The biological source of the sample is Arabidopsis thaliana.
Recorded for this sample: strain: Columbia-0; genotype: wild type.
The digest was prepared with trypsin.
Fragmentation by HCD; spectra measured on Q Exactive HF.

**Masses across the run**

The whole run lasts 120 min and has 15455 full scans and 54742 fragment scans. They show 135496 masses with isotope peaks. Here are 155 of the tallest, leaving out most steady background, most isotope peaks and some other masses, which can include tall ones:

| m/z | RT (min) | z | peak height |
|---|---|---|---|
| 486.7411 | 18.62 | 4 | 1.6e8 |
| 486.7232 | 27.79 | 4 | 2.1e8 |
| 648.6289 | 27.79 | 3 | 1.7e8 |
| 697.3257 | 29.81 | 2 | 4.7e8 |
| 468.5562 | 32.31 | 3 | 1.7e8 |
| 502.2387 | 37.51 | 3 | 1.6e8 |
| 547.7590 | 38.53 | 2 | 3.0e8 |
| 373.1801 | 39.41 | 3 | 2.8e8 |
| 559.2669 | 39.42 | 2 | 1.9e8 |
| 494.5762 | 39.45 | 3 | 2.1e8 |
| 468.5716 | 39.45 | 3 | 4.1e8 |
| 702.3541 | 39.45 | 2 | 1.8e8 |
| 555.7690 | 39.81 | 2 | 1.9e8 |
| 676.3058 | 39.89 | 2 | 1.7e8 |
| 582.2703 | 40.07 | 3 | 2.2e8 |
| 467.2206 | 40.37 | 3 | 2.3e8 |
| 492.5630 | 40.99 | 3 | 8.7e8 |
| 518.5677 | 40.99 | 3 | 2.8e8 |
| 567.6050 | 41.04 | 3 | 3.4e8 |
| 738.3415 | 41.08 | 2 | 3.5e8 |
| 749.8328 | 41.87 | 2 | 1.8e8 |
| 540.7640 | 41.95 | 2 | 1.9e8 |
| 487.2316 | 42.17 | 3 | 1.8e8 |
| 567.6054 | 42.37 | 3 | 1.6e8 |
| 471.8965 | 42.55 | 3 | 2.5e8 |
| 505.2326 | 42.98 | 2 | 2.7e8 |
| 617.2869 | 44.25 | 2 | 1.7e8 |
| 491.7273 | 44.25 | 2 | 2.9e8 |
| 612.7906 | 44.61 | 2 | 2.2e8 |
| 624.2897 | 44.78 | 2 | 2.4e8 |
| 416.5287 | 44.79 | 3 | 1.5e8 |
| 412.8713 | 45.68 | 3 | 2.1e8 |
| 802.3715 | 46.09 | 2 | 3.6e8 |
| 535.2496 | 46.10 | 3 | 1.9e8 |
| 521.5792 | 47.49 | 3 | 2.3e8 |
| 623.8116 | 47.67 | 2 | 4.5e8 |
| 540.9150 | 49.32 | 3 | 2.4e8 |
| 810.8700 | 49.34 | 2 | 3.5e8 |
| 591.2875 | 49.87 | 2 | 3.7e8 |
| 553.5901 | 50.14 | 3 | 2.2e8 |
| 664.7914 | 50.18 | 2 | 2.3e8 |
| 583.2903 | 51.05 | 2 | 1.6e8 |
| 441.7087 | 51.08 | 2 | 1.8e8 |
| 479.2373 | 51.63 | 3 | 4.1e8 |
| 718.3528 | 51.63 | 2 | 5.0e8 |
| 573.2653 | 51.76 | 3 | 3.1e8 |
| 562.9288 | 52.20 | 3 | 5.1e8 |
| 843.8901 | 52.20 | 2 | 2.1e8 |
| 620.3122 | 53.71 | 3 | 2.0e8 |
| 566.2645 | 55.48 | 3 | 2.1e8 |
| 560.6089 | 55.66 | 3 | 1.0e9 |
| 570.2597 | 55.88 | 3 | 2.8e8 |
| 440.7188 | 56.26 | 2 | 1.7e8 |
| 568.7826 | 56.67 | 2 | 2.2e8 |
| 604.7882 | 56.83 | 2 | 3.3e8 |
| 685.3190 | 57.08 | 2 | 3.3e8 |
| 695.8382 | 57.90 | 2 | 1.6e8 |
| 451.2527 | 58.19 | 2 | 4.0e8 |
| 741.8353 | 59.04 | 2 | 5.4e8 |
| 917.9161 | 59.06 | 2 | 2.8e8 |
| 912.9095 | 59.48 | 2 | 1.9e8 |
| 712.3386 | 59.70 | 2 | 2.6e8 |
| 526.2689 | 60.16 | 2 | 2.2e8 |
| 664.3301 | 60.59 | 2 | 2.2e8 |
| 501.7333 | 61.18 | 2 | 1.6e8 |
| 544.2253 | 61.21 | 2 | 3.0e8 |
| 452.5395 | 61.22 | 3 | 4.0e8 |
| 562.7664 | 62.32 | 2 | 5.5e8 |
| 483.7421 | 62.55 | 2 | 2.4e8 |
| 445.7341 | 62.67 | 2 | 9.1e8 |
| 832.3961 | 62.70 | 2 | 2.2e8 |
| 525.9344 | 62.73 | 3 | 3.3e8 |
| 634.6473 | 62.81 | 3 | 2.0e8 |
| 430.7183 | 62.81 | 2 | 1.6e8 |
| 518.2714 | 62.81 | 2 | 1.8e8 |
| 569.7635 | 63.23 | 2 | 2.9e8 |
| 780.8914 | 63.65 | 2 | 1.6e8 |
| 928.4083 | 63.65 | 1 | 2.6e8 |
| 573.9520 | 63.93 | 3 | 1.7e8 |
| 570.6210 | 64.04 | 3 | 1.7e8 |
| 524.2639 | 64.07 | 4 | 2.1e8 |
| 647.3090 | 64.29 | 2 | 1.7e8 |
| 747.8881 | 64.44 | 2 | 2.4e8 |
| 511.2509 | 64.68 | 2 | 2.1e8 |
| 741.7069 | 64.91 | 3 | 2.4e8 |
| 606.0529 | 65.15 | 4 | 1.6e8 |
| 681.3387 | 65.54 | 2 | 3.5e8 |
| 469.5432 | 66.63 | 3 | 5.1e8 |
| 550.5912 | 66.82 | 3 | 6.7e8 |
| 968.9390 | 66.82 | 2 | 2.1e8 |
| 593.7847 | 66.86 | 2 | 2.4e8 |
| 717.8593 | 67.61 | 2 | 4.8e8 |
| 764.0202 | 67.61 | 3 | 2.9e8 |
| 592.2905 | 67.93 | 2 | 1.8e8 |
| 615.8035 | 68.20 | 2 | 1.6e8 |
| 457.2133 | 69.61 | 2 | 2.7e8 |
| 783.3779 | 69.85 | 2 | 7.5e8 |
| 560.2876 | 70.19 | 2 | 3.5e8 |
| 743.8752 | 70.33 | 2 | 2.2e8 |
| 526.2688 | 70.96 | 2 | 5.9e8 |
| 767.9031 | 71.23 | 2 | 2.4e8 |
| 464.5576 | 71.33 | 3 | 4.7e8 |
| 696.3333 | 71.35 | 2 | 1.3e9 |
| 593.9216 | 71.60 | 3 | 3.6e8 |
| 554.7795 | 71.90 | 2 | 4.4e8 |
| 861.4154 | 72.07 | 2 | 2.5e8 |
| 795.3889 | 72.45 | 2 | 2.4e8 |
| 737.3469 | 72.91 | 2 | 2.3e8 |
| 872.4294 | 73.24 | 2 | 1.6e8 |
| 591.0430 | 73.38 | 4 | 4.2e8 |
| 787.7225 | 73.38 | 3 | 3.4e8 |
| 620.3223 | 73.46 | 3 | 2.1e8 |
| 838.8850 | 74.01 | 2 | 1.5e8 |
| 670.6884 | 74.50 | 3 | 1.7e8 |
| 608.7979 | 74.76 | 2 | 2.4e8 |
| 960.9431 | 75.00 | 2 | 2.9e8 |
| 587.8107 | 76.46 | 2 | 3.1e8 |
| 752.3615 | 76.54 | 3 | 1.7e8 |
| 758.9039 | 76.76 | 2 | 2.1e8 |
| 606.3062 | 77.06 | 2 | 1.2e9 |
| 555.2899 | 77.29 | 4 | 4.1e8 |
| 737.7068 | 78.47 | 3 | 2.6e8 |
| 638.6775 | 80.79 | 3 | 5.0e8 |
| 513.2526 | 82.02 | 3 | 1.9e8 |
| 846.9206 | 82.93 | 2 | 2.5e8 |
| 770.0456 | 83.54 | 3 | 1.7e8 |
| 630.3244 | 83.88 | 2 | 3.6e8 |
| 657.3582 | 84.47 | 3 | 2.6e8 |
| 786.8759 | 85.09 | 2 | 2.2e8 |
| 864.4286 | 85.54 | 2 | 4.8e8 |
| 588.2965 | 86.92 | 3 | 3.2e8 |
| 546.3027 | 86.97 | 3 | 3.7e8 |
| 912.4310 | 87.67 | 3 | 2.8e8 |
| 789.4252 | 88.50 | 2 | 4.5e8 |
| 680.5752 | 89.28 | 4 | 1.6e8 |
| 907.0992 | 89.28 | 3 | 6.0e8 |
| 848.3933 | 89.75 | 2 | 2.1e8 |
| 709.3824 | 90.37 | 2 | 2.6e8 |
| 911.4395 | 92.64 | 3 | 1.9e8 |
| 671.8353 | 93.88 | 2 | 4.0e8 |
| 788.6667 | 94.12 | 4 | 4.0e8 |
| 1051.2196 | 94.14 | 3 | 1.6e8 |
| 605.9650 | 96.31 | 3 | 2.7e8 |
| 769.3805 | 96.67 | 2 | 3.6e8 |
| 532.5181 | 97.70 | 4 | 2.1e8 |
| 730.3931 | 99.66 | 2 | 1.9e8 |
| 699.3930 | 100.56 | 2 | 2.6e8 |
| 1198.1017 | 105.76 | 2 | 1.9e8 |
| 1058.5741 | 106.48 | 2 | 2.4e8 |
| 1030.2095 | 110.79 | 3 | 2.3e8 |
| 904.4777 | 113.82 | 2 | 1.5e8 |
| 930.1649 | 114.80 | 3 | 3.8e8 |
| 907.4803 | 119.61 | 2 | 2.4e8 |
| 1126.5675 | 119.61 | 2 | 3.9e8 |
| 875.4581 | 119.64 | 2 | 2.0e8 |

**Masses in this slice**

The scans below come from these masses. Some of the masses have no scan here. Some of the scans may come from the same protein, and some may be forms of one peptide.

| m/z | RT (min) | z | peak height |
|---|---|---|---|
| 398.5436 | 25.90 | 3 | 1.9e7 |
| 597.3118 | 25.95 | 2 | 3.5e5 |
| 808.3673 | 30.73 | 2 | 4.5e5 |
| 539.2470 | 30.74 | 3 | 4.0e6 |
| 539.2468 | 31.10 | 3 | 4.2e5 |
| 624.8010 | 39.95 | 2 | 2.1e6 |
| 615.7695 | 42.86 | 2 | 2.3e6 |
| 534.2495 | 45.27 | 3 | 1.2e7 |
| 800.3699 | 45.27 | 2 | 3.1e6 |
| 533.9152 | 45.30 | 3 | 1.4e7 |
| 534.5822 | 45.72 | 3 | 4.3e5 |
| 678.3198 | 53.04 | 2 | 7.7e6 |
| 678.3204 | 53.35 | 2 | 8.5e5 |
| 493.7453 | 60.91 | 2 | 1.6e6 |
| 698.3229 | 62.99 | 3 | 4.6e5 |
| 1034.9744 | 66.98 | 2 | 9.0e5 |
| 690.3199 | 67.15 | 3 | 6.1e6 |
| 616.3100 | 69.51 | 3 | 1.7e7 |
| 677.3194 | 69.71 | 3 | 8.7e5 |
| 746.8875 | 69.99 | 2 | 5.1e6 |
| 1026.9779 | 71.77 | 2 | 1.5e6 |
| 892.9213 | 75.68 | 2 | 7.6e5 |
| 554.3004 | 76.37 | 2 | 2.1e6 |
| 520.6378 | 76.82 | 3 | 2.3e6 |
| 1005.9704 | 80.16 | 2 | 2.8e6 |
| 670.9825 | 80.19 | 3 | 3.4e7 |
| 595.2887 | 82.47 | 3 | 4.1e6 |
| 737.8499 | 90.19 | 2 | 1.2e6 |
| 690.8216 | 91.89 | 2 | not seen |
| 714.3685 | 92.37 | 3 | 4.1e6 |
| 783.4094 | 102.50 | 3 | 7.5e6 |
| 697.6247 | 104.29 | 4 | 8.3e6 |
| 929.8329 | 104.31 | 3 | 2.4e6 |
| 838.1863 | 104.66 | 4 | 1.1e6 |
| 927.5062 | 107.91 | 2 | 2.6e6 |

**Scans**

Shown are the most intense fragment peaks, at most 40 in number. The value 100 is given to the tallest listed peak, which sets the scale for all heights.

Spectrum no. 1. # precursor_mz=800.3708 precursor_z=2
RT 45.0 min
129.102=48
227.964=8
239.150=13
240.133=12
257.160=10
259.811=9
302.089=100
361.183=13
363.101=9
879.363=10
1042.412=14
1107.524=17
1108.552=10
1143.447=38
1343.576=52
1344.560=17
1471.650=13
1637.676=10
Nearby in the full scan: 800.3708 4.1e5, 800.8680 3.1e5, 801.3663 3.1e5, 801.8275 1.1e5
Fragment matches: y3 361.183, y7 879.363, y8 1042.412, y9 1143.447, y11 1343.576, y12 1471.650, b2 257.160, b2-H2O 239.150, b2-NH3 240.133
Proposed peptide: KQSLTYEEMEGER (confidence 0.99)
Source protein: Splicing factor SF3a60 homolog (ATO, Q9FG01)

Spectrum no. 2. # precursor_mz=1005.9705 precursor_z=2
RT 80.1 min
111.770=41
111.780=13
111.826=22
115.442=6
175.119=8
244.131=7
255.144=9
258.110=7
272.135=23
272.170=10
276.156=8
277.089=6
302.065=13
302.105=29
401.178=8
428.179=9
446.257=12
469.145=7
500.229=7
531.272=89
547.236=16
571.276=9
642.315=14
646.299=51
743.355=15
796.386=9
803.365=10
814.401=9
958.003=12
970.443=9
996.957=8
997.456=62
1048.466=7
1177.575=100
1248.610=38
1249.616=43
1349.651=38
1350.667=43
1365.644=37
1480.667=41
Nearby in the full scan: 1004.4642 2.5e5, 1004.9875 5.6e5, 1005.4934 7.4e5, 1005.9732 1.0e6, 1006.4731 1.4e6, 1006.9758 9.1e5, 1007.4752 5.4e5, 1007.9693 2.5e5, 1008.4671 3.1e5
Fragment matches: y1 175.119, y2 272.170, y4 531.272, y5 646.299, b2 272.135, b3 401.178, b11 1365.644, b12 1480.667, y2-NH3 255.144, prec-H2O^2 996.957, prec-NH3^2 997.456
Proposed peptide: RDENQLYIFADDC(+57.02)VPR (confidence 0.90)
Source protein: Spliceosome-associated protein 130 A (SAP130A, P0DKL4)
Likely co-fragmented peptide: AATSDTLTAPYNDLEAVEK [z=2] - b3 244.131, y2 276.156, y4 446.257, b6 547.236, y10 1177.575, y11 1248.610, y12 1349.651

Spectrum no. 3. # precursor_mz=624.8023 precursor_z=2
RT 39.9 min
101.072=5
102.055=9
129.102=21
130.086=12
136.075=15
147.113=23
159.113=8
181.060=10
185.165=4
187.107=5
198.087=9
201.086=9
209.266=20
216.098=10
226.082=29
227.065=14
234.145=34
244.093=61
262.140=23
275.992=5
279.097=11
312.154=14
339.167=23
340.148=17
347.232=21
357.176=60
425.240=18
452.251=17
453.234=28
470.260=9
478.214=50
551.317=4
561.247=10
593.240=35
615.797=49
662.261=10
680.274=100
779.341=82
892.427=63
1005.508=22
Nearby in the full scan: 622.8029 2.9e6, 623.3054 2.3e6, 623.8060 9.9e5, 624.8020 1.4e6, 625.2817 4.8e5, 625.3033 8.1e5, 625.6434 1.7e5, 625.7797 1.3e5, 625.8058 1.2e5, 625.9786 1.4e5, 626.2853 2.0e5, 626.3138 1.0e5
Fragment matches: y1 147.113, y2 262.140, y4 478.214, y5 593.240, y6 680.274, y7 779.341, y8 892.427, y9 1005.508, b2 244.093, b3 357.176, b4 470.260, y1-H2O 129.102, y1-NH3 130.086, y6-H2O 662.261, b2-H2O 226.082, b2-NH3 227.065, b3-H2O 339.167, b3-NH3 340.148, b4-H2O 452.251, b4-NH3 453.234, b5-H2O 551.317, a1 101.072, a2 216.098, prec-H2O^2 615.797, int VS-CO 159.113, int VS 187.107, imm E 102.055
Proposed peptide: QDIIVSN(+0.98)SEDK (confidence 0.99)
Source protein: Coatomer subunit alpha-1 (At1g62020, Q94A40) (or a close relative)

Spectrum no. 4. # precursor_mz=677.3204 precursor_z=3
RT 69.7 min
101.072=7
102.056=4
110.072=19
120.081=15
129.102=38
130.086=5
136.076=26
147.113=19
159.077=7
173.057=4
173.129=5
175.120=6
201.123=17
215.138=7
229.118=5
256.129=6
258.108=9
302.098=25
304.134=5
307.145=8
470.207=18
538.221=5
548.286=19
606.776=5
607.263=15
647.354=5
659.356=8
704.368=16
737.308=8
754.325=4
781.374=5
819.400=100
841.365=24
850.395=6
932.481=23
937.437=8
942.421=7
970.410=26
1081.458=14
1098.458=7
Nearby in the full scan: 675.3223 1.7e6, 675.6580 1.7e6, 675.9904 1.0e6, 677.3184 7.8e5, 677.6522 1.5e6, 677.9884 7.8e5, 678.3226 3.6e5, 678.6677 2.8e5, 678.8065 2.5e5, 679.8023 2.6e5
Fragment matches: y1 147.113, y2 307.145, y3 470.207, y4 607.263, y4^2 304.134, y5 754.325, y6 841.365, y7 970.410, y8 1098.458, b4 548.286, b5 647.354, b6 704.368, b7 819.400, b8 932.481, b15^2 942.421, y1-H2O 129.102, y1-NH3 130.086, y5-NH3 737.308, y8-NH3 1081.458, int GD 173.057, int DI-CO 201.123, int DI 229.118, int QE 258.108, imm Q 101.072, imm E 102.056, imm H 110.072, imm F 120.081, imm Y 136.076
Proposed peptide: DRIYVGDIQESFHYC(+57.02)K (confidence 0.99)
Source protein: Spliceosome-associated protein 130 A (SAP130A, P0DKL4)

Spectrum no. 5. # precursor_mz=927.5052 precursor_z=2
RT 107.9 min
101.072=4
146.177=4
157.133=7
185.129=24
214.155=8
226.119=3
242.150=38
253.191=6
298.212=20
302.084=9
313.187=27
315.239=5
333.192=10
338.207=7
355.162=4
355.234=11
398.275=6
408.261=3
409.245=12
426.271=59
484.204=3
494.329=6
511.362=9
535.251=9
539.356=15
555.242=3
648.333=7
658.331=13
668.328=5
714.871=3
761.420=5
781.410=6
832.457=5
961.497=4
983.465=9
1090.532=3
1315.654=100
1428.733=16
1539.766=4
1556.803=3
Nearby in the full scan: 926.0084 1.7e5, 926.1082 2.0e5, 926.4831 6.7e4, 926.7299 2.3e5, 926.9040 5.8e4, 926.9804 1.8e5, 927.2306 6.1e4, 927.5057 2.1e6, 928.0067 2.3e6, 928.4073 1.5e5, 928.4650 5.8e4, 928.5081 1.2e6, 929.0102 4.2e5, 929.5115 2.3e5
Fragment matches: y2 333.192, y4 535.251, y5 648.333, y6 761.420, y7 832.457, y8 961.497, y9 1090.532, y11 1315.654, y11^2 658.331, y12 1428.733, y12^2 714.871, y13 1556.803, b2 185.129, b3 298.212, b4 426.271, b5 539.356, y13-NH3 1539.766, b4-H2O 408.261, b4-NH3 409.245, a2 157.133, a4 398.275, a5 511.362, int IQ-CO 214.155, int PQ 226.119, int IQ 242.150, int AIQ 313.187, int PQE 355.162, int IQL 355.234, int PQEE 484.204, int PQEEA 555.242, int PQEEAL 668.328, imm Q 101.072
Proposed peptide: IAIQLPQEEALLSDWK (confidence 0.99)
Source protein: AAA+ ATPase domain-containing protein (At4g02480, A0A178UYB6)

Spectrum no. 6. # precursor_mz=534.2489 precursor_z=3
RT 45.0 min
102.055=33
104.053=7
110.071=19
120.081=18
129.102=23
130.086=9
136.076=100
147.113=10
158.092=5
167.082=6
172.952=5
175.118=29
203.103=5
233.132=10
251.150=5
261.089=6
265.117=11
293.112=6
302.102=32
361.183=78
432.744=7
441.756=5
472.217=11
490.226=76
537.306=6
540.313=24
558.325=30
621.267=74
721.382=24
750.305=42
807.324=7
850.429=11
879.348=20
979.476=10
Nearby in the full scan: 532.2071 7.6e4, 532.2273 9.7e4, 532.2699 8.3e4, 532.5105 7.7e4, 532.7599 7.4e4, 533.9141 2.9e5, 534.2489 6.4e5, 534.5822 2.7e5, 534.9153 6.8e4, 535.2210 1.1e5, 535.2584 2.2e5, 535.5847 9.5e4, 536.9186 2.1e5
Fragment matches: y1 175.118, y3 361.183, y4 490.226, y5 621.267, y6 750.305, y7 879.348, b5 558.325, b6 721.382, b7 850.429, b8 979.476, y1-NH3 158.092, y4-H2O 472.217, b5-H2O 540.313, int EM 261.089, int TY 265.117, int YE 293.112, imm E 102.055, imm M 104.053, imm Y 136.076
Proposed peptide: KQSLTYEEMEGER at M+1 (confidence 0.99)
Source protein: Splicing factor SF3a60 homolog (ATO, Q9FG01)

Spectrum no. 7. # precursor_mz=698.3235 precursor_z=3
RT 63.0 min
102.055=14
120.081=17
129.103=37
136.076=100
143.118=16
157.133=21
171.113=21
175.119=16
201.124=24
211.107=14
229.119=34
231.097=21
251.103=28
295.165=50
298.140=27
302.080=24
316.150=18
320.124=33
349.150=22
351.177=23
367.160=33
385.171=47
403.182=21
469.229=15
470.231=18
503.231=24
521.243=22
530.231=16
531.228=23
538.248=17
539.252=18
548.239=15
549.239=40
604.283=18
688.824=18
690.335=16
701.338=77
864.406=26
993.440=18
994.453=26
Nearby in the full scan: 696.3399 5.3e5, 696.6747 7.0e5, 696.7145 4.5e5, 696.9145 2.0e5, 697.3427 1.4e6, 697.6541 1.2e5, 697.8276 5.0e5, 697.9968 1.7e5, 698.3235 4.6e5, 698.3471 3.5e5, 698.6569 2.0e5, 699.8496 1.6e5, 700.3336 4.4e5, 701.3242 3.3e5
Fragment matches: y1 175.119, y4 503.231, y5 604.283, y6 701.338, y6^2 351.177, b9^2 538.248, int SDL-H2O 298.140, int SDL 316.150, imm E 102.055, imm Y 136.076
Proposed peptide: YGKEYAEYASDLPTAC(+57.02)PR at M+2 (confidence 0.70); anything else (confidence 0.30)
Source protein: a variant or close relative of AAA+ ATPase domain-containing protein (At4g02480, A0A178UYB6), if the peptide is right

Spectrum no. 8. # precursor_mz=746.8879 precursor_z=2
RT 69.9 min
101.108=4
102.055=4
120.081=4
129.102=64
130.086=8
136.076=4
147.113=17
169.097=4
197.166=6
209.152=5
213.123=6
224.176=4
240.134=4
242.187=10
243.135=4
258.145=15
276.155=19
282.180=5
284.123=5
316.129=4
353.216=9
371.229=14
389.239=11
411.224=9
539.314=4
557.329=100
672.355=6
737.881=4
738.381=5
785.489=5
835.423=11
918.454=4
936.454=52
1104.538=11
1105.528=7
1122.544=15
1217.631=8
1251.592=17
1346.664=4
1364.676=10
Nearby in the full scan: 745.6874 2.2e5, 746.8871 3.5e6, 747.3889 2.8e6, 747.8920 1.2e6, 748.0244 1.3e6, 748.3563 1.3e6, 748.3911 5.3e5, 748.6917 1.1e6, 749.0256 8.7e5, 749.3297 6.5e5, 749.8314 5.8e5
Fragment matches: y1 147.113, y2 276.155, y3 389.239, y5 557.329, y6 672.355, y7 835.423, y9 1122.544, y10 1251.592, y11 1364.676, b2 242.187, b3 371.229, b7 936.454, b9 1104.538, b10 1217.631, b11 1346.664, y1-H2O 129.102, y1-NH3 130.086, y2-H2O 258.145, y5-H2O 539.314, y8-H2O 918.454, y9-NH3 1105.528, b2-H2O 224.176, b3-H2O 353.216, a1 101.108, prec-H2O^2 737.881, prec-NH3^2 738.381, int PA 169.097, int LE 243.135, int PAL 282.180, int DPA 284.123, int EW 316.129, int PALE 411.224, imm E 102.055, imm Y 136.076
Proposed peptide: KLEWTYDPALEK (confidence 0.99)
Source protein: hypothetical protein (AT9943_LOCUS15361, A0A7G2EZX4)

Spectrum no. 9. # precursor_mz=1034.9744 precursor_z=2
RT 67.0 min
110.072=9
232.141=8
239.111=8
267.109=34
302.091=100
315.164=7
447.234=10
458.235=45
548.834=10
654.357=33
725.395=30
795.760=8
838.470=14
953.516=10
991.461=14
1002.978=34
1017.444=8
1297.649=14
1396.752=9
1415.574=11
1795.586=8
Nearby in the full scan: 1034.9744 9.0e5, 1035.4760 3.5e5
Fragment matches: y2 232.141, y4 458.235, y6 654.357, y7 725.395, y8 838.470, y9 953.516, y12 1297.649, y13 1396.752, b2 267.109, b13 1415.574, a2 239.111, prec-CH4SO^2 1002.978, imm H 110.072
Proposed peptide: HEM(+15.99)SGDVAC(+57.02)LDIAPVPEGR (confidence 0.99)
Source protein: Spliceosome-associated protein 130 A (SAP130A, P0DKL4)

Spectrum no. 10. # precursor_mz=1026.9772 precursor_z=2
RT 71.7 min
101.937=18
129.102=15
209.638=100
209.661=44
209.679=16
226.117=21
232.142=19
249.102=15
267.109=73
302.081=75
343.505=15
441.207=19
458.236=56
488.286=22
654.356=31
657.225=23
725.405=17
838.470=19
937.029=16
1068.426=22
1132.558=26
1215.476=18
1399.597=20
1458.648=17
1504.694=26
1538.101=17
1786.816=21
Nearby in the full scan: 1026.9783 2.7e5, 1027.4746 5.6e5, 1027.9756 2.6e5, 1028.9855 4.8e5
Compared with scan 9, the neutral mass is about 15.99 Da lighter. Shared peaks include that scan's b2, y2, y4, y6, y7 and y8. Moved by the same mass: that scan's b13 to 1399.597.
Fragment matches: y2 232.142, y4 458.236, y6 654.356, y7 725.405, y8 838.470, y17 1786.816, b2 267.109, b6 657.225, b11 1215.476, b13 1399.597, y4-NH3 441.207, b2-H2O 249.102
Proposed peptide: HEMSGDVAC(+57.02)LDIAPVPEGR (confidence 0.90)
Source protein: Spliceosome-associated protein 130 A (SAP130A, P0DKL4)

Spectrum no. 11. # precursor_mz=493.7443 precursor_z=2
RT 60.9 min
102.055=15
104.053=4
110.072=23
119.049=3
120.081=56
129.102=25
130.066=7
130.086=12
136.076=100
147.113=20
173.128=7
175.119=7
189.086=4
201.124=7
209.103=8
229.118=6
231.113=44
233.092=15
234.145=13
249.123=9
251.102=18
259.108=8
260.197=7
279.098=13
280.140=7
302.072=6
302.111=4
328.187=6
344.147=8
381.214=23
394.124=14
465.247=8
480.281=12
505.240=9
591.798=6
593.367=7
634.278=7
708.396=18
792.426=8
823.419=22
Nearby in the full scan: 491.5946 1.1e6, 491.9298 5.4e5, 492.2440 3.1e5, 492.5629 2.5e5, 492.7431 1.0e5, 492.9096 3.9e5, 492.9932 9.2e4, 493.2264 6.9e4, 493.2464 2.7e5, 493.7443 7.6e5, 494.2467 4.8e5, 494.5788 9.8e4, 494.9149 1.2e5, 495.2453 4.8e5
Fragment matches: y1 147.113, y2 234.145, y3 381.214, y4 480.281, y5 593.367, y6 708.396, y7 823.419, b2 279.098, b3 394.124, y1-H2O 129.102, y1-NH3 130.086, a2 251.102, int DI-CO 201.124, int DI 229.118, int DIV 328.187, int DDI 344.147, imm F 120.081, imm Y 136.076
Proposed peptide: YDDIVFSK (confidence 0.99)
Source protein: Pentatricopeptide repeat-containing protein At2g03380, mitochondrial (PCMP-E47, Q9ZQ74)

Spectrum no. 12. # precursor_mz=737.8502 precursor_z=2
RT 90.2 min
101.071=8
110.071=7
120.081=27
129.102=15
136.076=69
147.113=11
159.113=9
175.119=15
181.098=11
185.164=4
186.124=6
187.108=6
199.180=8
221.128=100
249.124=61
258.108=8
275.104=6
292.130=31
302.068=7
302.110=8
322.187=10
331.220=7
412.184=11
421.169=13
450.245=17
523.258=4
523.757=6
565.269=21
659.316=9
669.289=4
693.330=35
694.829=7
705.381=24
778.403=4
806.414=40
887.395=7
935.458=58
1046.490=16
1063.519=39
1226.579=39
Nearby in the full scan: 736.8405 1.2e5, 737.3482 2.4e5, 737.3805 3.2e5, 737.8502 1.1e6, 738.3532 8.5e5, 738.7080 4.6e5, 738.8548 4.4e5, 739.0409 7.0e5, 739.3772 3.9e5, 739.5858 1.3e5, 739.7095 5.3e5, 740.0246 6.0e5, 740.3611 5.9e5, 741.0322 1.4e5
Fragment matches: y1 175.119, y2 322.187, y3 450.245, y4 565.269, y5 693.330, y6 806.414, y7 935.458, y8 1063.519, y9 1226.579, b2 249.124, b3 412.184, b5 669.289, y8-NH3 1046.490, y8-H2O^2 523.258, a2 221.128, int QE 258.108, int YQ 292.130, int YQE 421.169, imm Q 101.071, imm F 120.081, imm Y 136.076
Proposed peptide: TFYQELQDQFR (confidence 0.99)
Source protein: Uncharacterized protein T32M21_210 (T32M21_210, Q9LZ64)

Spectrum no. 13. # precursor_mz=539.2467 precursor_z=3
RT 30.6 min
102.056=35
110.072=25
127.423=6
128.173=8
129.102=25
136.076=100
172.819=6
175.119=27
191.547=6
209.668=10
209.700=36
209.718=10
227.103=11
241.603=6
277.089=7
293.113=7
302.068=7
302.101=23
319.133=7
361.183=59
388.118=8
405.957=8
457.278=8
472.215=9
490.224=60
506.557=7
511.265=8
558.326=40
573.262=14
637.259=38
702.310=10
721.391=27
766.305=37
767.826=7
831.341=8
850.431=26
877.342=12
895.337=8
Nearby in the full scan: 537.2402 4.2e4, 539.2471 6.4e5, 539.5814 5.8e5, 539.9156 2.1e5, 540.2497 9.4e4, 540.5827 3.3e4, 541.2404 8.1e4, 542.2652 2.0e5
Fragment matches: y1 175.119, y3 361.183, y4 490.224, y5 637.259, y5^2 319.133, y6 766.305, y7 895.337, b4 457.278, b5 558.326, b6 721.391, b7 850.431, y4-H2O 472.215, y5-CH4SO 573.262, y6-CH4SO 702.310, y7-H2O 877.342, int YE 293.113, imm E 102.056, imm Y 136.076
Proposed peptide: KQSLTYEEM(+15.99)EGER (confidence 0.99)
Source protein: Splicing factor SF3a60 homolog (ATO, Q9FG01)

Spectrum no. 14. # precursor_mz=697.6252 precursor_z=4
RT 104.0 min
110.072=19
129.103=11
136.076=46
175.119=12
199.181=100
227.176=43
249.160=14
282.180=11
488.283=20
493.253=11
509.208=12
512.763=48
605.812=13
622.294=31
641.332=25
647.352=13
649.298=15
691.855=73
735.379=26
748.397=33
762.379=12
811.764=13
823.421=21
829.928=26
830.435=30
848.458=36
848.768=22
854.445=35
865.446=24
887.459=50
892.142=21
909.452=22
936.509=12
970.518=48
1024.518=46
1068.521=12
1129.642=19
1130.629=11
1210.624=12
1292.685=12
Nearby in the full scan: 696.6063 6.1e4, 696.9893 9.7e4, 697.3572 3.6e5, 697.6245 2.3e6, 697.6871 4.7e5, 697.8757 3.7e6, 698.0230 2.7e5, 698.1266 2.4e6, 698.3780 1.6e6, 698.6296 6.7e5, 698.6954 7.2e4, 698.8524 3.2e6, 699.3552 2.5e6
Fragment matches: y1 175.119, y4 488.283, y7 830.435, y8 887.459, y9 1024.518, y9^2 512.763, y11 1210.624, y11^2 605.812, y12^2 641.332, y13^2 691.855, y14^2 748.397, y15^2 829.928, y16^2 865.446, y18^2 970.518, y18^3 647.352, y24^3 854.445, y25^3 892.142, b2 227.176, b7 735.379, b8 848.458, b11 1129.642, a2 199.181, int PLA 282.180, imm H 110.072, imm Y 136.076
Proposed peptide: ILENAGHLPLAYITASVHGLNDIAER (confidence 0.99)
Source protein: Coatomer subunit alpha-1 (At1g62020, Q94A40)
Likely co-fragmented peptide: VAKPADEIEDIFIC(+57.02)NLDK [z=3] - y5 649.298, y6 762.379, y7 909.452, b10 1068.521

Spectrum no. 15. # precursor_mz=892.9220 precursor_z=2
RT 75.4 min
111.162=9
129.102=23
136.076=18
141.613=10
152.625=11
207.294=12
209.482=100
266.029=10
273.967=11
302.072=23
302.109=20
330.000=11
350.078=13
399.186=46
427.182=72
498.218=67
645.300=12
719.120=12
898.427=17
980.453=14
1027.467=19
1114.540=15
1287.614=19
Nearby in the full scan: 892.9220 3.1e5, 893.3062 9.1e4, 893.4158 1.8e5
Fragment matches: y7 898.427, y8 1027.467, y10 1287.614, b4 427.182, b5 498.218, a4 399.186, imm Y 136.076
Proposed peptide: (-17.03)-QTDVAFLESEKDTYR (confidence 0.90)
Source protein: Probable protein phosphatase 2C 76 (At5g53140, Q94AT1)

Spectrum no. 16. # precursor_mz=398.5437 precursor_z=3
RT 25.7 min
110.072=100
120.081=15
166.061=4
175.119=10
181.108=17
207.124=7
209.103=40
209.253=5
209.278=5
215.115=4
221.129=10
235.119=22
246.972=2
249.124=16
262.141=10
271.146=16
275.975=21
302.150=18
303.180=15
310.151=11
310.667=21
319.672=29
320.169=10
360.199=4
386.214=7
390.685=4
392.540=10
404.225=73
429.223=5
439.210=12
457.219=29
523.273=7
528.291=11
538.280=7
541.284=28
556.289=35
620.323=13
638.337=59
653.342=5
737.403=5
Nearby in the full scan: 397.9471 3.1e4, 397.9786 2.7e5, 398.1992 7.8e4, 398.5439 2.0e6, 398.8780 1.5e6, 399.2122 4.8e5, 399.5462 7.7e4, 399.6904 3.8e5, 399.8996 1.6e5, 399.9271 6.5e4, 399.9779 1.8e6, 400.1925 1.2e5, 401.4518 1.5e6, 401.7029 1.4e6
Fragment matches: y1 175.119, y3 303.180, y4 404.225, y5 541.284, y5^2 271.146, y6 638.337, y6^2 319.672, y7 737.403, b2 209.103, b3 310.151, b4 457.219, b5 556.289, b6 653.342, y2-NH3 215.115, y4-H2O 386.214, y5-H2O 523.273, y5-H2O^2 262.141, y6-H2O 620.323, y6-H2O^2 310.667, y7-H2O^2 360.199, b4-H2O 439.210, b5-H2O 538.280, a2 181.108, a4 429.223, a5 528.291, prec-H2O^3 392.540, int PH-CO 207.124, int TF-CO 221.129, int PH 235.119, int TF 249.124, imm H 110.072, imm F 120.081
Proposed peptide: HATFVPHTAGR (confidence 0.99)
Source protein: Small ribosomal subunit protein uS7z (RPS5A, Q9ZUT9) (or a close relative)

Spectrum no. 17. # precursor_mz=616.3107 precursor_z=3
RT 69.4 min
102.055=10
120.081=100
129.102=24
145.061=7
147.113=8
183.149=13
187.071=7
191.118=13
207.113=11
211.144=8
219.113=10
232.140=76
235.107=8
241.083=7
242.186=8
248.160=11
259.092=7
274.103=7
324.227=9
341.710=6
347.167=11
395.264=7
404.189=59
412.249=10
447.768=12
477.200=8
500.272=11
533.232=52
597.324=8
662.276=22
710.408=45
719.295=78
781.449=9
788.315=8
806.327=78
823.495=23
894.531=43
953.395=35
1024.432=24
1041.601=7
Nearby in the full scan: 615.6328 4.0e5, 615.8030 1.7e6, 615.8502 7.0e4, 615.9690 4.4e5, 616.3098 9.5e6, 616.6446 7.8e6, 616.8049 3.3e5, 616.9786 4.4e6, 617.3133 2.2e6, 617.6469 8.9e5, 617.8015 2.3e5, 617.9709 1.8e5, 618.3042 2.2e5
Fragment matches: y2 232.140, y3 347.167, y4 404.189, y5 533.232, y6 662.276, y7 719.295, y8 806.327, y9 953.395, y9^2 477.200, y10 1024.432, b2 242.186, b4 500.272, b5 597.324, b6 710.408, b7 823.495, b7^2 412.249, b8 894.531, b8^2 447.768, b9 1041.601, y8-H2O 788.315, int SG 145.061, int PI-CO 183.149, int GE 187.071, int AF-CO 191.118, int FS-CO 207.113, int PI 211.144, int AF 219.113, int FS 235.107, int EE-H2O 241.083, int EE 259.092, int SGE 274.103, int PII 324.227, int PIIA 395.264, imm E 102.055, imm F 120.081
Proposed peptide: LKEEPIIAFSGEEGN(+0.98)GR (confidence 0.99)
Source protein: Splicing factor SF3a60 homolog (ATO, Q9FG01)

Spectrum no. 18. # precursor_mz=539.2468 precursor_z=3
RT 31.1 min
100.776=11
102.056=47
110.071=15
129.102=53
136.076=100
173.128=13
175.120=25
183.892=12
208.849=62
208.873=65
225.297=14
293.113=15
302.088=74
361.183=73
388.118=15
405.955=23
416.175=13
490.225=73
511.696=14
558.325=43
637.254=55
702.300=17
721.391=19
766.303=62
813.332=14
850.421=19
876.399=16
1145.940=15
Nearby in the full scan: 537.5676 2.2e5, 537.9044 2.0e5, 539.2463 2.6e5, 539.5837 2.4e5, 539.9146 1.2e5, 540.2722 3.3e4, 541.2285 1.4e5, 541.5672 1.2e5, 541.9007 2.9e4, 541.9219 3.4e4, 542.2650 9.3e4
Same precursor as scan 13. The peaks in common include scan 13's b5, b6, b7, y1, y3, y4, y5 and y6.
Fragment matches: y1 175.120, y3 361.183, y4 490.225, y5 637.254, y6 766.303, b5 558.325, b6 721.391, b7 850.421, y6-CH4SO 702.300, int YE 293.113, imm E 102.056, imm Y 136.076
Proposed peptide: KQSLTYEEM(+15.99)EGER (confidence 0.99)
Source protein: Splicing factor SF3a60 homolog (ATO, Q9FG01)

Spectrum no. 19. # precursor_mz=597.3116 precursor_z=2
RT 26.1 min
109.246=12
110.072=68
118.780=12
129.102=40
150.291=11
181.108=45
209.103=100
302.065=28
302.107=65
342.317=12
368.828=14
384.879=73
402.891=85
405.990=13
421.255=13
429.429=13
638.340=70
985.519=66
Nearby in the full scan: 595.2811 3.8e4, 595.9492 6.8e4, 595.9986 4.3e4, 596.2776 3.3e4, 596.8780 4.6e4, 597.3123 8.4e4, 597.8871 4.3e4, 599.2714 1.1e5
Fragment matches: y6 638.340, y9 985.519, b2 209.103, a2 181.108, imm H 110.072
Proposed peptide: HATFVPHTAGR (confidence 0.60); anything else (confidence 0.40)
Source protein: Small ribosomal subunit protein uS7z (RPS5A, Q9ZUT9) (or a close relative), if the peptide is right

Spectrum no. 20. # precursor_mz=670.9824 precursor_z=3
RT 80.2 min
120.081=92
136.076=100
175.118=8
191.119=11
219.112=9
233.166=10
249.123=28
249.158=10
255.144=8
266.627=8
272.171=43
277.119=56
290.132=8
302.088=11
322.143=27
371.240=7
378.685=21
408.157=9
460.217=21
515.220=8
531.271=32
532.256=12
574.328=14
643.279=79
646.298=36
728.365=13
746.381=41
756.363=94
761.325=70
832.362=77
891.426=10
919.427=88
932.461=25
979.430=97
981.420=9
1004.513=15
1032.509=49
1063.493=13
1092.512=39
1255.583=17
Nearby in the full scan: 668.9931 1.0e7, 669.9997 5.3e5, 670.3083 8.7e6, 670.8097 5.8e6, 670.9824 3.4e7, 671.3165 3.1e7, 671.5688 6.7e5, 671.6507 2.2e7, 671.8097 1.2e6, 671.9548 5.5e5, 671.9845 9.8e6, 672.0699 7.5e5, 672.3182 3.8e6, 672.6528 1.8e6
The same neutral mass as scan 2, at another charge and at about the same time. Shared peaks include that scan's y1, y2, y4 and y5.
Fragment matches: y1 175.118, y2 272.171, y3 371.240, y4 531.271, y5 646.298, y6 761.325, y7 832.362, y8 979.430, y9 1092.512, y10 1255.583, b4 515.220, b5 643.279, b5^2 322.143, b6 756.363, b6^2 378.685, b7 919.427, b7^2 460.217, b8 1032.509, y2-NH3 255.144, a6 728.365, a7 891.426, a8 1004.513, int FA-CO 191.119, int FA 219.112, imm F 120.081, imm Y 136.076
Proposed peptide: RDENQLYIFADDC(+57.02)VPR (confidence 0.99)
Source protein: Spliceosome-associated protein 130 A (SAP130A, P0DKL4)

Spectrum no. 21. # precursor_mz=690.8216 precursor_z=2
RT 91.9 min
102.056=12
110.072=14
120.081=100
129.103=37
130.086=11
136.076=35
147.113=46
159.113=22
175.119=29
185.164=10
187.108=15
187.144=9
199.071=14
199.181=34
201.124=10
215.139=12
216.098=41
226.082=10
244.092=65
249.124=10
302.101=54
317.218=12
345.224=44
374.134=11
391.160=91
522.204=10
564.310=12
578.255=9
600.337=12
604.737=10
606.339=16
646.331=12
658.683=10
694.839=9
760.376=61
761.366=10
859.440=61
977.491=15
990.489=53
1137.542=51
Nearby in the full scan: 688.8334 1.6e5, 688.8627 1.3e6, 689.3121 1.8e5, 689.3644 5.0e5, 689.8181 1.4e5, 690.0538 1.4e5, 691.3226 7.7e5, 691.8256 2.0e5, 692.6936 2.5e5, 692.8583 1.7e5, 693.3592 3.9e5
Fragment matches: y1 175.119, y3 345.224, y5 646.331, y6 760.376, y7 859.440, y8 990.489, y9 1137.542, b2 244.092, b3 391.160, b4 522.204, b2-H2O 226.082, b3-NH3 374.134, a2 216.098, imm E 102.056, imm F 120.081
Proposed peptide: NEFMVNWDGLR (confidence 0.99)
Source protein: AAA+ ATPase domain-containing protein (At4g02480, A0A178UYB6)

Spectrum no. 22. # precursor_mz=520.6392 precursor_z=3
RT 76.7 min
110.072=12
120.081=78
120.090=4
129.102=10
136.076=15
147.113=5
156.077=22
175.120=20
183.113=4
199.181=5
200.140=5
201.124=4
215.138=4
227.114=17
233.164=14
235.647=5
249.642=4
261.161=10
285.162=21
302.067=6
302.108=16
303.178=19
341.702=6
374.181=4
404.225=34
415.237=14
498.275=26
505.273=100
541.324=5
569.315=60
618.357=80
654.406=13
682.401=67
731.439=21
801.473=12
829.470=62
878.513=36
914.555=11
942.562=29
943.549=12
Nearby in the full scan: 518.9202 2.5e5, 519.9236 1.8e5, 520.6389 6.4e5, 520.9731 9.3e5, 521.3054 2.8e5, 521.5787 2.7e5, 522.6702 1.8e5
Fragment matches: y1 175.120, y3 303.178, y4 404.225, y5 505.273, y6 618.357, y7 731.439, y8 878.513, b4 498.275, b4^2 249.642, b5 569.315, b5^2 285.162, b6 682.401, b6^2 341.702, b7 829.470, b7^2 415.237, b8 942.562, b2-NH3^2 120.081, a5 541.324, a6 654.406, a7 801.473, a8 914.555, int LT 215.138, int IF-CO 233.164, int IF 261.161
Proposed peptide: RVNQAIFLLTTGAR (confidence 0.50); RVNQAIFLITTGAR (confidence 0.50)
These differ only by I and L, which have the same mass.
Source protein: Small ribosomal subunit protein uS7z (RPS5A, Q9ZUT9) (or a close relative)

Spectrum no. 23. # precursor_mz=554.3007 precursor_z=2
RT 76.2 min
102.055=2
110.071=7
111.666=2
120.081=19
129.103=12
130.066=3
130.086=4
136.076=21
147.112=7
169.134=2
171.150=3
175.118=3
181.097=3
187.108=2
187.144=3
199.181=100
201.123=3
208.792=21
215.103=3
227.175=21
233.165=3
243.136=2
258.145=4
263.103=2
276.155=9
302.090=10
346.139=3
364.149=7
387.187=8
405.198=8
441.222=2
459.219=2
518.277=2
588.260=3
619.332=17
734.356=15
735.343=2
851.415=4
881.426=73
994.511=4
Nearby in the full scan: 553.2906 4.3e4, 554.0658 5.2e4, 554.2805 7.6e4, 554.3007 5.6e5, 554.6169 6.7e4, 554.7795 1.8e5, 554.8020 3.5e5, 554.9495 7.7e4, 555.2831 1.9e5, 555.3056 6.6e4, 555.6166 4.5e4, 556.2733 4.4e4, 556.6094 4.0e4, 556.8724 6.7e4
Fragment matches: y1 147.112, y2 276.155, y3 405.198, y4 518.277, y5 619.332, y6 734.356, y7 881.426, y7^2 441.222, y8 994.511, b2 227.175, y1-H2O 129.103, y1-NH3 130.086, y2-H2O 258.145, y3-H2O 387.187, a2 199.181, int IE 243.136, int FD 263.103, int FDT-H2O 346.139, int FDT 364.149, imm E 102.055, imm F 120.081
Proposed peptide: LIFDTIEEK (confidence 0.99)
Source protein: Pentatricopeptide repeat-containing protein At2g03380, mitochondrial (PCMP-E47, Q9ZQ74)

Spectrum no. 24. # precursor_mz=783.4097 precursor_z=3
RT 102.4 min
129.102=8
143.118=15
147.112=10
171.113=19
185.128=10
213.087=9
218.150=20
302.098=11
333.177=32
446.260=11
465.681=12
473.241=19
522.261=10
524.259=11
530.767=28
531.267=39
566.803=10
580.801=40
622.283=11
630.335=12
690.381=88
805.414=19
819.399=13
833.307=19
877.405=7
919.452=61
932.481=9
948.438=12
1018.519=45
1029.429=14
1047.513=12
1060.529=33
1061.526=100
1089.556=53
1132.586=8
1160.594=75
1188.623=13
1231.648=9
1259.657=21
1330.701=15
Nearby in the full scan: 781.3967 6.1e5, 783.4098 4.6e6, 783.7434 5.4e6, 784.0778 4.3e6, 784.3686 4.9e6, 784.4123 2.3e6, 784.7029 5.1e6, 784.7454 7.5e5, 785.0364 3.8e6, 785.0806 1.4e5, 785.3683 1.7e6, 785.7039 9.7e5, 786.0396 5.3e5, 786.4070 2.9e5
Fragment matches: y1 147.112, y2 218.150, y3 333.177, y4 446.260, y6 690.381, y7 805.414, y8 919.452, y9 1018.519, y10 1089.556, y11 1188.623, b2 185.128, b7 819.399, b8 932.481, b9 1061.526, b9^2 531.267, b10 1160.594, b10^2 580.801, b11 1259.657, b11^2 630.335, b12 1330.701, y1-H2O 129.102, b9-H2O^2 522.261, int VA-CO 143.118, int VA 171.113, int DP 213.087, int DPFI 473.241
Proposed peptide: IATFRDDIEVVAVNDPFIDAK (confidence 0.99)
Source protein: Glyceraldehyde-3-phosphate dehydrogenase GAPCP2, chloroplastic (GAPCP2, Q5E924)

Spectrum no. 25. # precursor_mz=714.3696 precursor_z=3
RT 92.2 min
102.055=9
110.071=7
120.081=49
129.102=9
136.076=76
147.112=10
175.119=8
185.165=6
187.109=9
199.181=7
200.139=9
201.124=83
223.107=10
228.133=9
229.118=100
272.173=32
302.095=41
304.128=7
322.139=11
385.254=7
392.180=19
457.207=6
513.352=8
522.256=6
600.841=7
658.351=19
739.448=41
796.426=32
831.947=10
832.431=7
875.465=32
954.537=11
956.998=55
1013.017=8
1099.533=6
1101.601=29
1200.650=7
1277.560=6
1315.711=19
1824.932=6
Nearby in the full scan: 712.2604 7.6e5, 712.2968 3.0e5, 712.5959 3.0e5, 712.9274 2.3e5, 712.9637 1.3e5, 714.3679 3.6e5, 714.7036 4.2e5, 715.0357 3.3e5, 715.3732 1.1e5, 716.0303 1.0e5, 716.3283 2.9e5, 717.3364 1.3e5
Fragment matches: y1 175.119, y2 272.173, y3 385.254, y4 513.352, y6 739.448, y8 954.537, y9 1101.601, y10^2 600.841, y11 1315.711, y11^2 658.351, y13^2 796.426, y14^2 831.947, y15^2 875.465, y16^2 956.998, b2 229.118, b3 392.180, y17-NH3^2 1013.017, a2 201.124, int YSA-H2O 304.128, int YSA 322.139, imm E 102.055, imm F 120.081, imm Y 136.076
Proposed peptide: VEYSAYLDVFSQPEKIPR (confidence 0.99)
Source protein: Splicing factor SF3a60 homolog (ATO, Q9FG01)

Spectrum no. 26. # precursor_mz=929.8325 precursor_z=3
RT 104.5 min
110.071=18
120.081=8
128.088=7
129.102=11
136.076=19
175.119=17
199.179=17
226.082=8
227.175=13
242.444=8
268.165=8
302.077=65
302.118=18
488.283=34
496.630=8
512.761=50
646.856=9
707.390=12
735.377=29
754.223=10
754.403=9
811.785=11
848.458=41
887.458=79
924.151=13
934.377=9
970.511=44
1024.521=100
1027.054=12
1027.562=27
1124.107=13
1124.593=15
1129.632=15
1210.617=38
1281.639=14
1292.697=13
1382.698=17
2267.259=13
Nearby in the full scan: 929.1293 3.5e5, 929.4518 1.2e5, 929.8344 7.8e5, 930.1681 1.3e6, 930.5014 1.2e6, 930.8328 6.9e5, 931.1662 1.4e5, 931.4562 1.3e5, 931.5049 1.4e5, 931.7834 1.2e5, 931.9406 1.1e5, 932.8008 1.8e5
The same neutral mass as scan 14, at another charge and at about the same time. The peaks in common include that scan's b11, y1, y4, y8, y9, y9^2, y11 and y18^2.
Fragment matches: y1 175.119, y4 488.283, y8 887.458, y9 1024.521, y9^2 512.761, y11 1210.617, y12 1281.639, y13 1382.698, y18^2 970.511, y19^2 1027.054, y21^2 1124.107, b2 227.175, b7 735.377, b8 848.458, b11 1129.632, b12 1292.697, b12^2 646.856, b20-NH3^2 1027.562, a2 199.179, prec-NH3^3 924.151, imm H 110.071, imm Y 136.076
Proposed peptide: ILENAGHLPLAYITASVHGLNDIAER (confidence 0.99)
Source protein: Coatomer subunit alpha-1 (At1g62020, Q94A40)

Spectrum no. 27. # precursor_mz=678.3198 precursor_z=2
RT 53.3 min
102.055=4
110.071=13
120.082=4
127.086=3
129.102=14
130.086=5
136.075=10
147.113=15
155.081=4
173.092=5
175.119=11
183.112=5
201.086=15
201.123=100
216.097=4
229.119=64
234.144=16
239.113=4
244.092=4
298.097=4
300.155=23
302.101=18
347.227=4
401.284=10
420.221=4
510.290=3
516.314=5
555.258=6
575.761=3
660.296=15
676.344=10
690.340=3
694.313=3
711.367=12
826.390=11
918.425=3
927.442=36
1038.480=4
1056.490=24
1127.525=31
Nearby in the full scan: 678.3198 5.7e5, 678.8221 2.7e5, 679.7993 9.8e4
Fragment matches: y1 147.113, y2 234.144, y3 347.227, y4 510.290, y6 711.367, y7 826.390, y8 927.442, y9 1056.490, y10 1127.525, b2 229.119, b3 300.155, y1-H2O 129.102, y1-NH3 130.086, y9-H2O 1038.480, y10-H2O^2 555.258, a2 201.123, int AE-CO 173.092, int AE 201.086, imm E 102.055, imm Y 136.075
Proposed peptide: DLAETDNSYLSK (confidence 0.99)
Source protein: Chaperonin 60 subunit alpha 2, chloroplastic (CPN60A2, Q56XV8)

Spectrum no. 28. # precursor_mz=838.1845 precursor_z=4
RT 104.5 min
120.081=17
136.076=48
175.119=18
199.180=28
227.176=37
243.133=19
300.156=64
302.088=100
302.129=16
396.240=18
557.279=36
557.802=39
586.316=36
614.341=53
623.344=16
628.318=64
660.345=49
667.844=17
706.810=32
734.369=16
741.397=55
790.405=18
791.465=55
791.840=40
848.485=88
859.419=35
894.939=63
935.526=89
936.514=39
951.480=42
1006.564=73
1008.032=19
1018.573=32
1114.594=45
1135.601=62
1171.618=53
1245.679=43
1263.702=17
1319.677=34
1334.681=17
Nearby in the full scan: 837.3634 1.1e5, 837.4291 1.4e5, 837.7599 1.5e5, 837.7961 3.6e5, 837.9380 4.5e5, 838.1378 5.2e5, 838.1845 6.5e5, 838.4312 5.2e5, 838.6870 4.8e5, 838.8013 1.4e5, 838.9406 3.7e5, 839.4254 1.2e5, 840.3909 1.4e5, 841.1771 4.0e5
Fragment matches: y1 175.119, y5 557.279, y6 628.318, y7 741.397, y10 1114.594, y10^2 557.802, y11 1171.618, y11^2 586.316, y12 1334.681, y12^2 667.844, b15^2 859.419, b16^2 894.939, b17^2 951.480, b18^2 1008.032, imm Y 136.076
Proposed peptide: TEAIKDDRPEYASLQAILYGPYLLAGHTSR at M+1 (confidence 0.90)
Source protein: Proline-tRNA ligase (DUF1680) (At5g12950, Q9LXU4)

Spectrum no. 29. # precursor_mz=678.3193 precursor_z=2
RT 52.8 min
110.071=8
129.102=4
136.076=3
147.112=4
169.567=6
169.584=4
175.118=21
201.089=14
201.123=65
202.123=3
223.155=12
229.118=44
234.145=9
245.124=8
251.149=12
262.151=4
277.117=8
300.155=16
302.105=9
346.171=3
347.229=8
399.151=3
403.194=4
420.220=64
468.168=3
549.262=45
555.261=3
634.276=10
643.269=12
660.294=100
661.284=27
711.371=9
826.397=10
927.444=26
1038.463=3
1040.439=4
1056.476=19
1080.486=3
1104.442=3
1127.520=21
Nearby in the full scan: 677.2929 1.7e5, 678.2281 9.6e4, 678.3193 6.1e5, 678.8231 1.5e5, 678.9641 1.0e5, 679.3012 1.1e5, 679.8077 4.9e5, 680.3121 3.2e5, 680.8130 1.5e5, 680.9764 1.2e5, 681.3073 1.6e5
Same precursor as scan 27. The peaks in common include that scan's y1, y2, y3, y6, y7, y8, y9 and y10.
Fragment matches: y1 147.112, y2 234.145, y3 347.229, y6 711.371, y7 826.397, y8 927.444, y9 1056.476, y10 1127.520, b2 229.118, b3 300.155, y1-H2O 129.102, y9-H2O 1038.463, y10-H2O^2 555.261, a2 201.123, imm Y 136.076
Proposed peptide: DLAETDNSYLSK (confidence 0.99)
Source protein: Chaperonin 60 subunit alpha 2, chloroplastic (CPN60A2, Q56XV8)

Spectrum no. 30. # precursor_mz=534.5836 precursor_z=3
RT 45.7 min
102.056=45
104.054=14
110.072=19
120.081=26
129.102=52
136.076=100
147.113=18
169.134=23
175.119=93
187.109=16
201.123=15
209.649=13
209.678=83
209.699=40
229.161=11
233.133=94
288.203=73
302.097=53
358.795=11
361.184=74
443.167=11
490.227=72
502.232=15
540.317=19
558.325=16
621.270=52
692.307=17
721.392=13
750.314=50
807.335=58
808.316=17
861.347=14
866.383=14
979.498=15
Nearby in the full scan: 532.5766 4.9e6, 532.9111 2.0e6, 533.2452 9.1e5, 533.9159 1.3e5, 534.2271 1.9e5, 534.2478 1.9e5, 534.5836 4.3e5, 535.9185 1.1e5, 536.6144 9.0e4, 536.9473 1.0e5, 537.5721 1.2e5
Fragment matches: y1 175.119, y3 361.184, y4 490.227, y5 621.270, y6 750.314, b5 558.325, b6 721.392, y7-H2O 861.347, b2-H2O^2 120.081, b5-H2O 540.317, int SL 201.123, imm E 102.056, imm M 104.054, imm Y 136.076
Proposed peptide: KQSLTYEEMEGER at M+2 (confidence 0.99)
Source protein: Splicing factor SF3a60 homolog (ATO, Q9FG01)

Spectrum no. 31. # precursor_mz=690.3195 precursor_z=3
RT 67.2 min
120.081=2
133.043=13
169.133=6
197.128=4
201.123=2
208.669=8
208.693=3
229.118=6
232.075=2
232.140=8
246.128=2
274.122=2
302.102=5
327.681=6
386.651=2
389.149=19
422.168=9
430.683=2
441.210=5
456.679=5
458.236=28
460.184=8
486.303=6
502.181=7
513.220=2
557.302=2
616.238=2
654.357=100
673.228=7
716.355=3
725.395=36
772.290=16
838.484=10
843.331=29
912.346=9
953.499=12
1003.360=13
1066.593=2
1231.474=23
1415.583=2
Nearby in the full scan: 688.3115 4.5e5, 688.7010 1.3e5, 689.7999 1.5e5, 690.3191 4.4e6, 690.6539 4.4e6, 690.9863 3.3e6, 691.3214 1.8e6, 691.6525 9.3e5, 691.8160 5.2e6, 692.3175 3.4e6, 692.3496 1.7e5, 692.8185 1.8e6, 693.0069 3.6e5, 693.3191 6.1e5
The same neutral mass as scan 9, at another charge and at about the same time. Shared peaks include that scan's b13, y2, y4, y6, y7, y8 and y9.
Fragment matches: y2 232.140, y4 458.236, y5 557.302, y6 654.357, y6^2 327.681, y7 725.395, y8 838.484, y9 953.499, y10 1066.593, b6 673.228, b7 772.290, b7^2 386.651, b8 843.331, b8^2 422.168, b9 1003.360, b9^2 502.181, b11 1231.474, b11^2 616.238, b13 1415.583, y4-NH3 441.210, int PV-CO 169.133, int PV 197.128, int LD-CO 201.123, int LD 229.118, int AC(+57.02) 232.075, int C(+57.02)L-CO 246.128, int C(+57.02)L 274.122, int C(+57.02)LD 389.149, int AC(+57.02)LD 460.184, imm C(cam) 133.043
Proposed peptide: HEM(+15.99)SGDVAC(+57.02)LDIAPVPEGR (confidence 0.99)
Source protein: Spliceosome-associated protein 130 A (SAP130A, P0DKL4)

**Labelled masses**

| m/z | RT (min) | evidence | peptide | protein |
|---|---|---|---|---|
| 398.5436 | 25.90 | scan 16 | HATFVPHTAGR | RPS5A (or a close relative) |
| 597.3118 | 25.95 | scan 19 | HATFVPHTAGR (uncertain) | RPS5A (or a close relative), if the peptide is right |
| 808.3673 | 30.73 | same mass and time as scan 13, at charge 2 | KQSLTYEEM(+15.99)EGER | ATO |
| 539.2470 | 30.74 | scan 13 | KQSLTYEEM(+15.99)EGER | ATO |
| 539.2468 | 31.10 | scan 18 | KQSLTYEEM(+15.99)EGER | ATO |
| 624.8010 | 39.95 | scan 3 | QDIIVSN(+0.98)SEDK | At1g62020 (or a close relative) |
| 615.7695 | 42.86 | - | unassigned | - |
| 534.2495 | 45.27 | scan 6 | KQSLTYEEMEGER at M+1 | ATO |
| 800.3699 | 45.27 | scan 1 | KQSLTYEEMEGER | ATO |
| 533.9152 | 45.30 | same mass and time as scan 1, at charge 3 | KQSLTYEEMEGER | ATO |
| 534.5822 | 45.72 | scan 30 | KQSLTYEEMEGER at M+2 | ATO |
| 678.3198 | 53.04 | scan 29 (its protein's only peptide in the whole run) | DLAETDNSYLSK | CPN60A2 (rests on one peptide) |
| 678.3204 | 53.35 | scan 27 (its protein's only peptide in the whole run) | DLAETDNSYLSK | CPN60A2 (rests on one peptide) |
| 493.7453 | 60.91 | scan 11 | YDDIVFSK | PCMP-E47 |
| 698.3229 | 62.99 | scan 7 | YGKEYAEYASDLPTAC(+57.02)PR at M+2 (uncertain) | a variant or close relative of AAA+ ATPase domain-containing protein (A0A178UYB6), if the peptide is right |
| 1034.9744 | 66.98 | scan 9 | HEM(+15.99)SGDVAC(+57.02)LDIAPVPEGR | SAP130A |
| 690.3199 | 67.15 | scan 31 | HEM(+15.99)SGDVAC(+57.02)LDIAPVPEGR | SAP130A |
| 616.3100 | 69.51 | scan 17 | LKEEPIIAFSGEEGN(+0.98)GR | ATO |
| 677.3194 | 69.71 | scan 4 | DRIYVGDIQESFHYC(+57.02)K | SAP130A |
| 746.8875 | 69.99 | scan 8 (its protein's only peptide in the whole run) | KLEWTYDPALEK | hypothetical protein (A0A7G2EZX4) (rests on one peptide) |
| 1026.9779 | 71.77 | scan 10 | HEMSGDVAC(+57.02)LDIAPVPEGR | SAP130A |
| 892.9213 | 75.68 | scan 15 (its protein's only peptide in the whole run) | (-17.03)-QTDVAFLESEKDTYR | At5g53140 (rests on one peptide) |
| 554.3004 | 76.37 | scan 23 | LIFDTIEEK | PCMP-E47 |
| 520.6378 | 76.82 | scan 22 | RVNQAIFLLTTGAR (I or L uncertain) | RPS5A (or a close relative) |
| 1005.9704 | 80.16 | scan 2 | RDENQLYIFADDC(+57.02)VPR | SAP130A |
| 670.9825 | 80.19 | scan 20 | RDENQLYIFADDC(+57.02)VPR | SAP130A |
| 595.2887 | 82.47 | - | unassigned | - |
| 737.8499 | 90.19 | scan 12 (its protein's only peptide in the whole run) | TFYQELQDQFR | Uncharacterized protein T32M21_210 (Q9LZ64) (rests on one peptide) |
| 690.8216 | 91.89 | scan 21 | NEFMVNWDGLR | AAA+ ATPase domain-containing protein (A0A178UYB6) |
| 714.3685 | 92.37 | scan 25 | VEYSAYLDVFSQPEKIPR | ATO |
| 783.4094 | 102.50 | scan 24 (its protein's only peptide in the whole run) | IATFRDDIEVVAVNDPFIDAK | GAPCP2 (rests on one peptide) |
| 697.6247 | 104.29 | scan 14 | ILENAGHLPLAYITASVHGLNDIAER | At1g62020 |
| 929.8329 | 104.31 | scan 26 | ILENAGHLPLAYITASVHGLNDIAER | At1g62020 |
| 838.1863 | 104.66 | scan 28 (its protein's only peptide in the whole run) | TEAIKDDRPEYASLQAILYGPYLLAGHTSR at M+1 | Proline-tRNA ligase (DUF1680) (Q9LXU4) (rests on one peptide) |
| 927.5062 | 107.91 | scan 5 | IAIQLPQEEALLSDWK | AAA+ ATPase domain-containing protein (A0A178UYB6) |

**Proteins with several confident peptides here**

- Scans 1, 6, 13, 17, 18, 25 and 30: 3 peptides of Splicing factor SF3a60 homolog (ATO, Q9FG01). These scans cover residues 120-136, 156-173 and 350-362 of its 504 residues.
- Scans 2, 4, 9, 10, 20 and 31: 3 peptides of Spliceosome-associated protein 130 A (SAP130A, P0DKL4). These scans cover residues 578-596, 996-1011 and 1014-1029 of its 1214 residues.
- Scans 3, 14 and 26: 2 peptides of Coatomer subunit alpha-1 (At1g62020, Q94A40). These scans cover residues 260-270 and 750-775 of its 1216 residues. 1 of the peptides could also come from a close relative.
- Scans 5 and 21: 2 peptides of AAA+ ATPase domain-containing protein (At4g02480, A0A178UYB6). These scans cover residues 819-834 and 1087-1097 of its 1265 residues. Scan 7 may belong here too.
- Scans 11 and 23: 2 peptides of Pentatricopeptide repeat-containing protein At2g03380, mitochondrial (PCMP-E47, Q9ZQ74). These scans cover residues 140-147 and 501-509 of its 689 residues.
- Scans 16 and 22: 2 peptides of Small ribosomal subunit protein uS7z (RPS5A, Q9ZUT9). These scans cover residues 48-58 and 149-162 of its 207 residues. Each could also come from a close relative. Scan 19 may belong here too.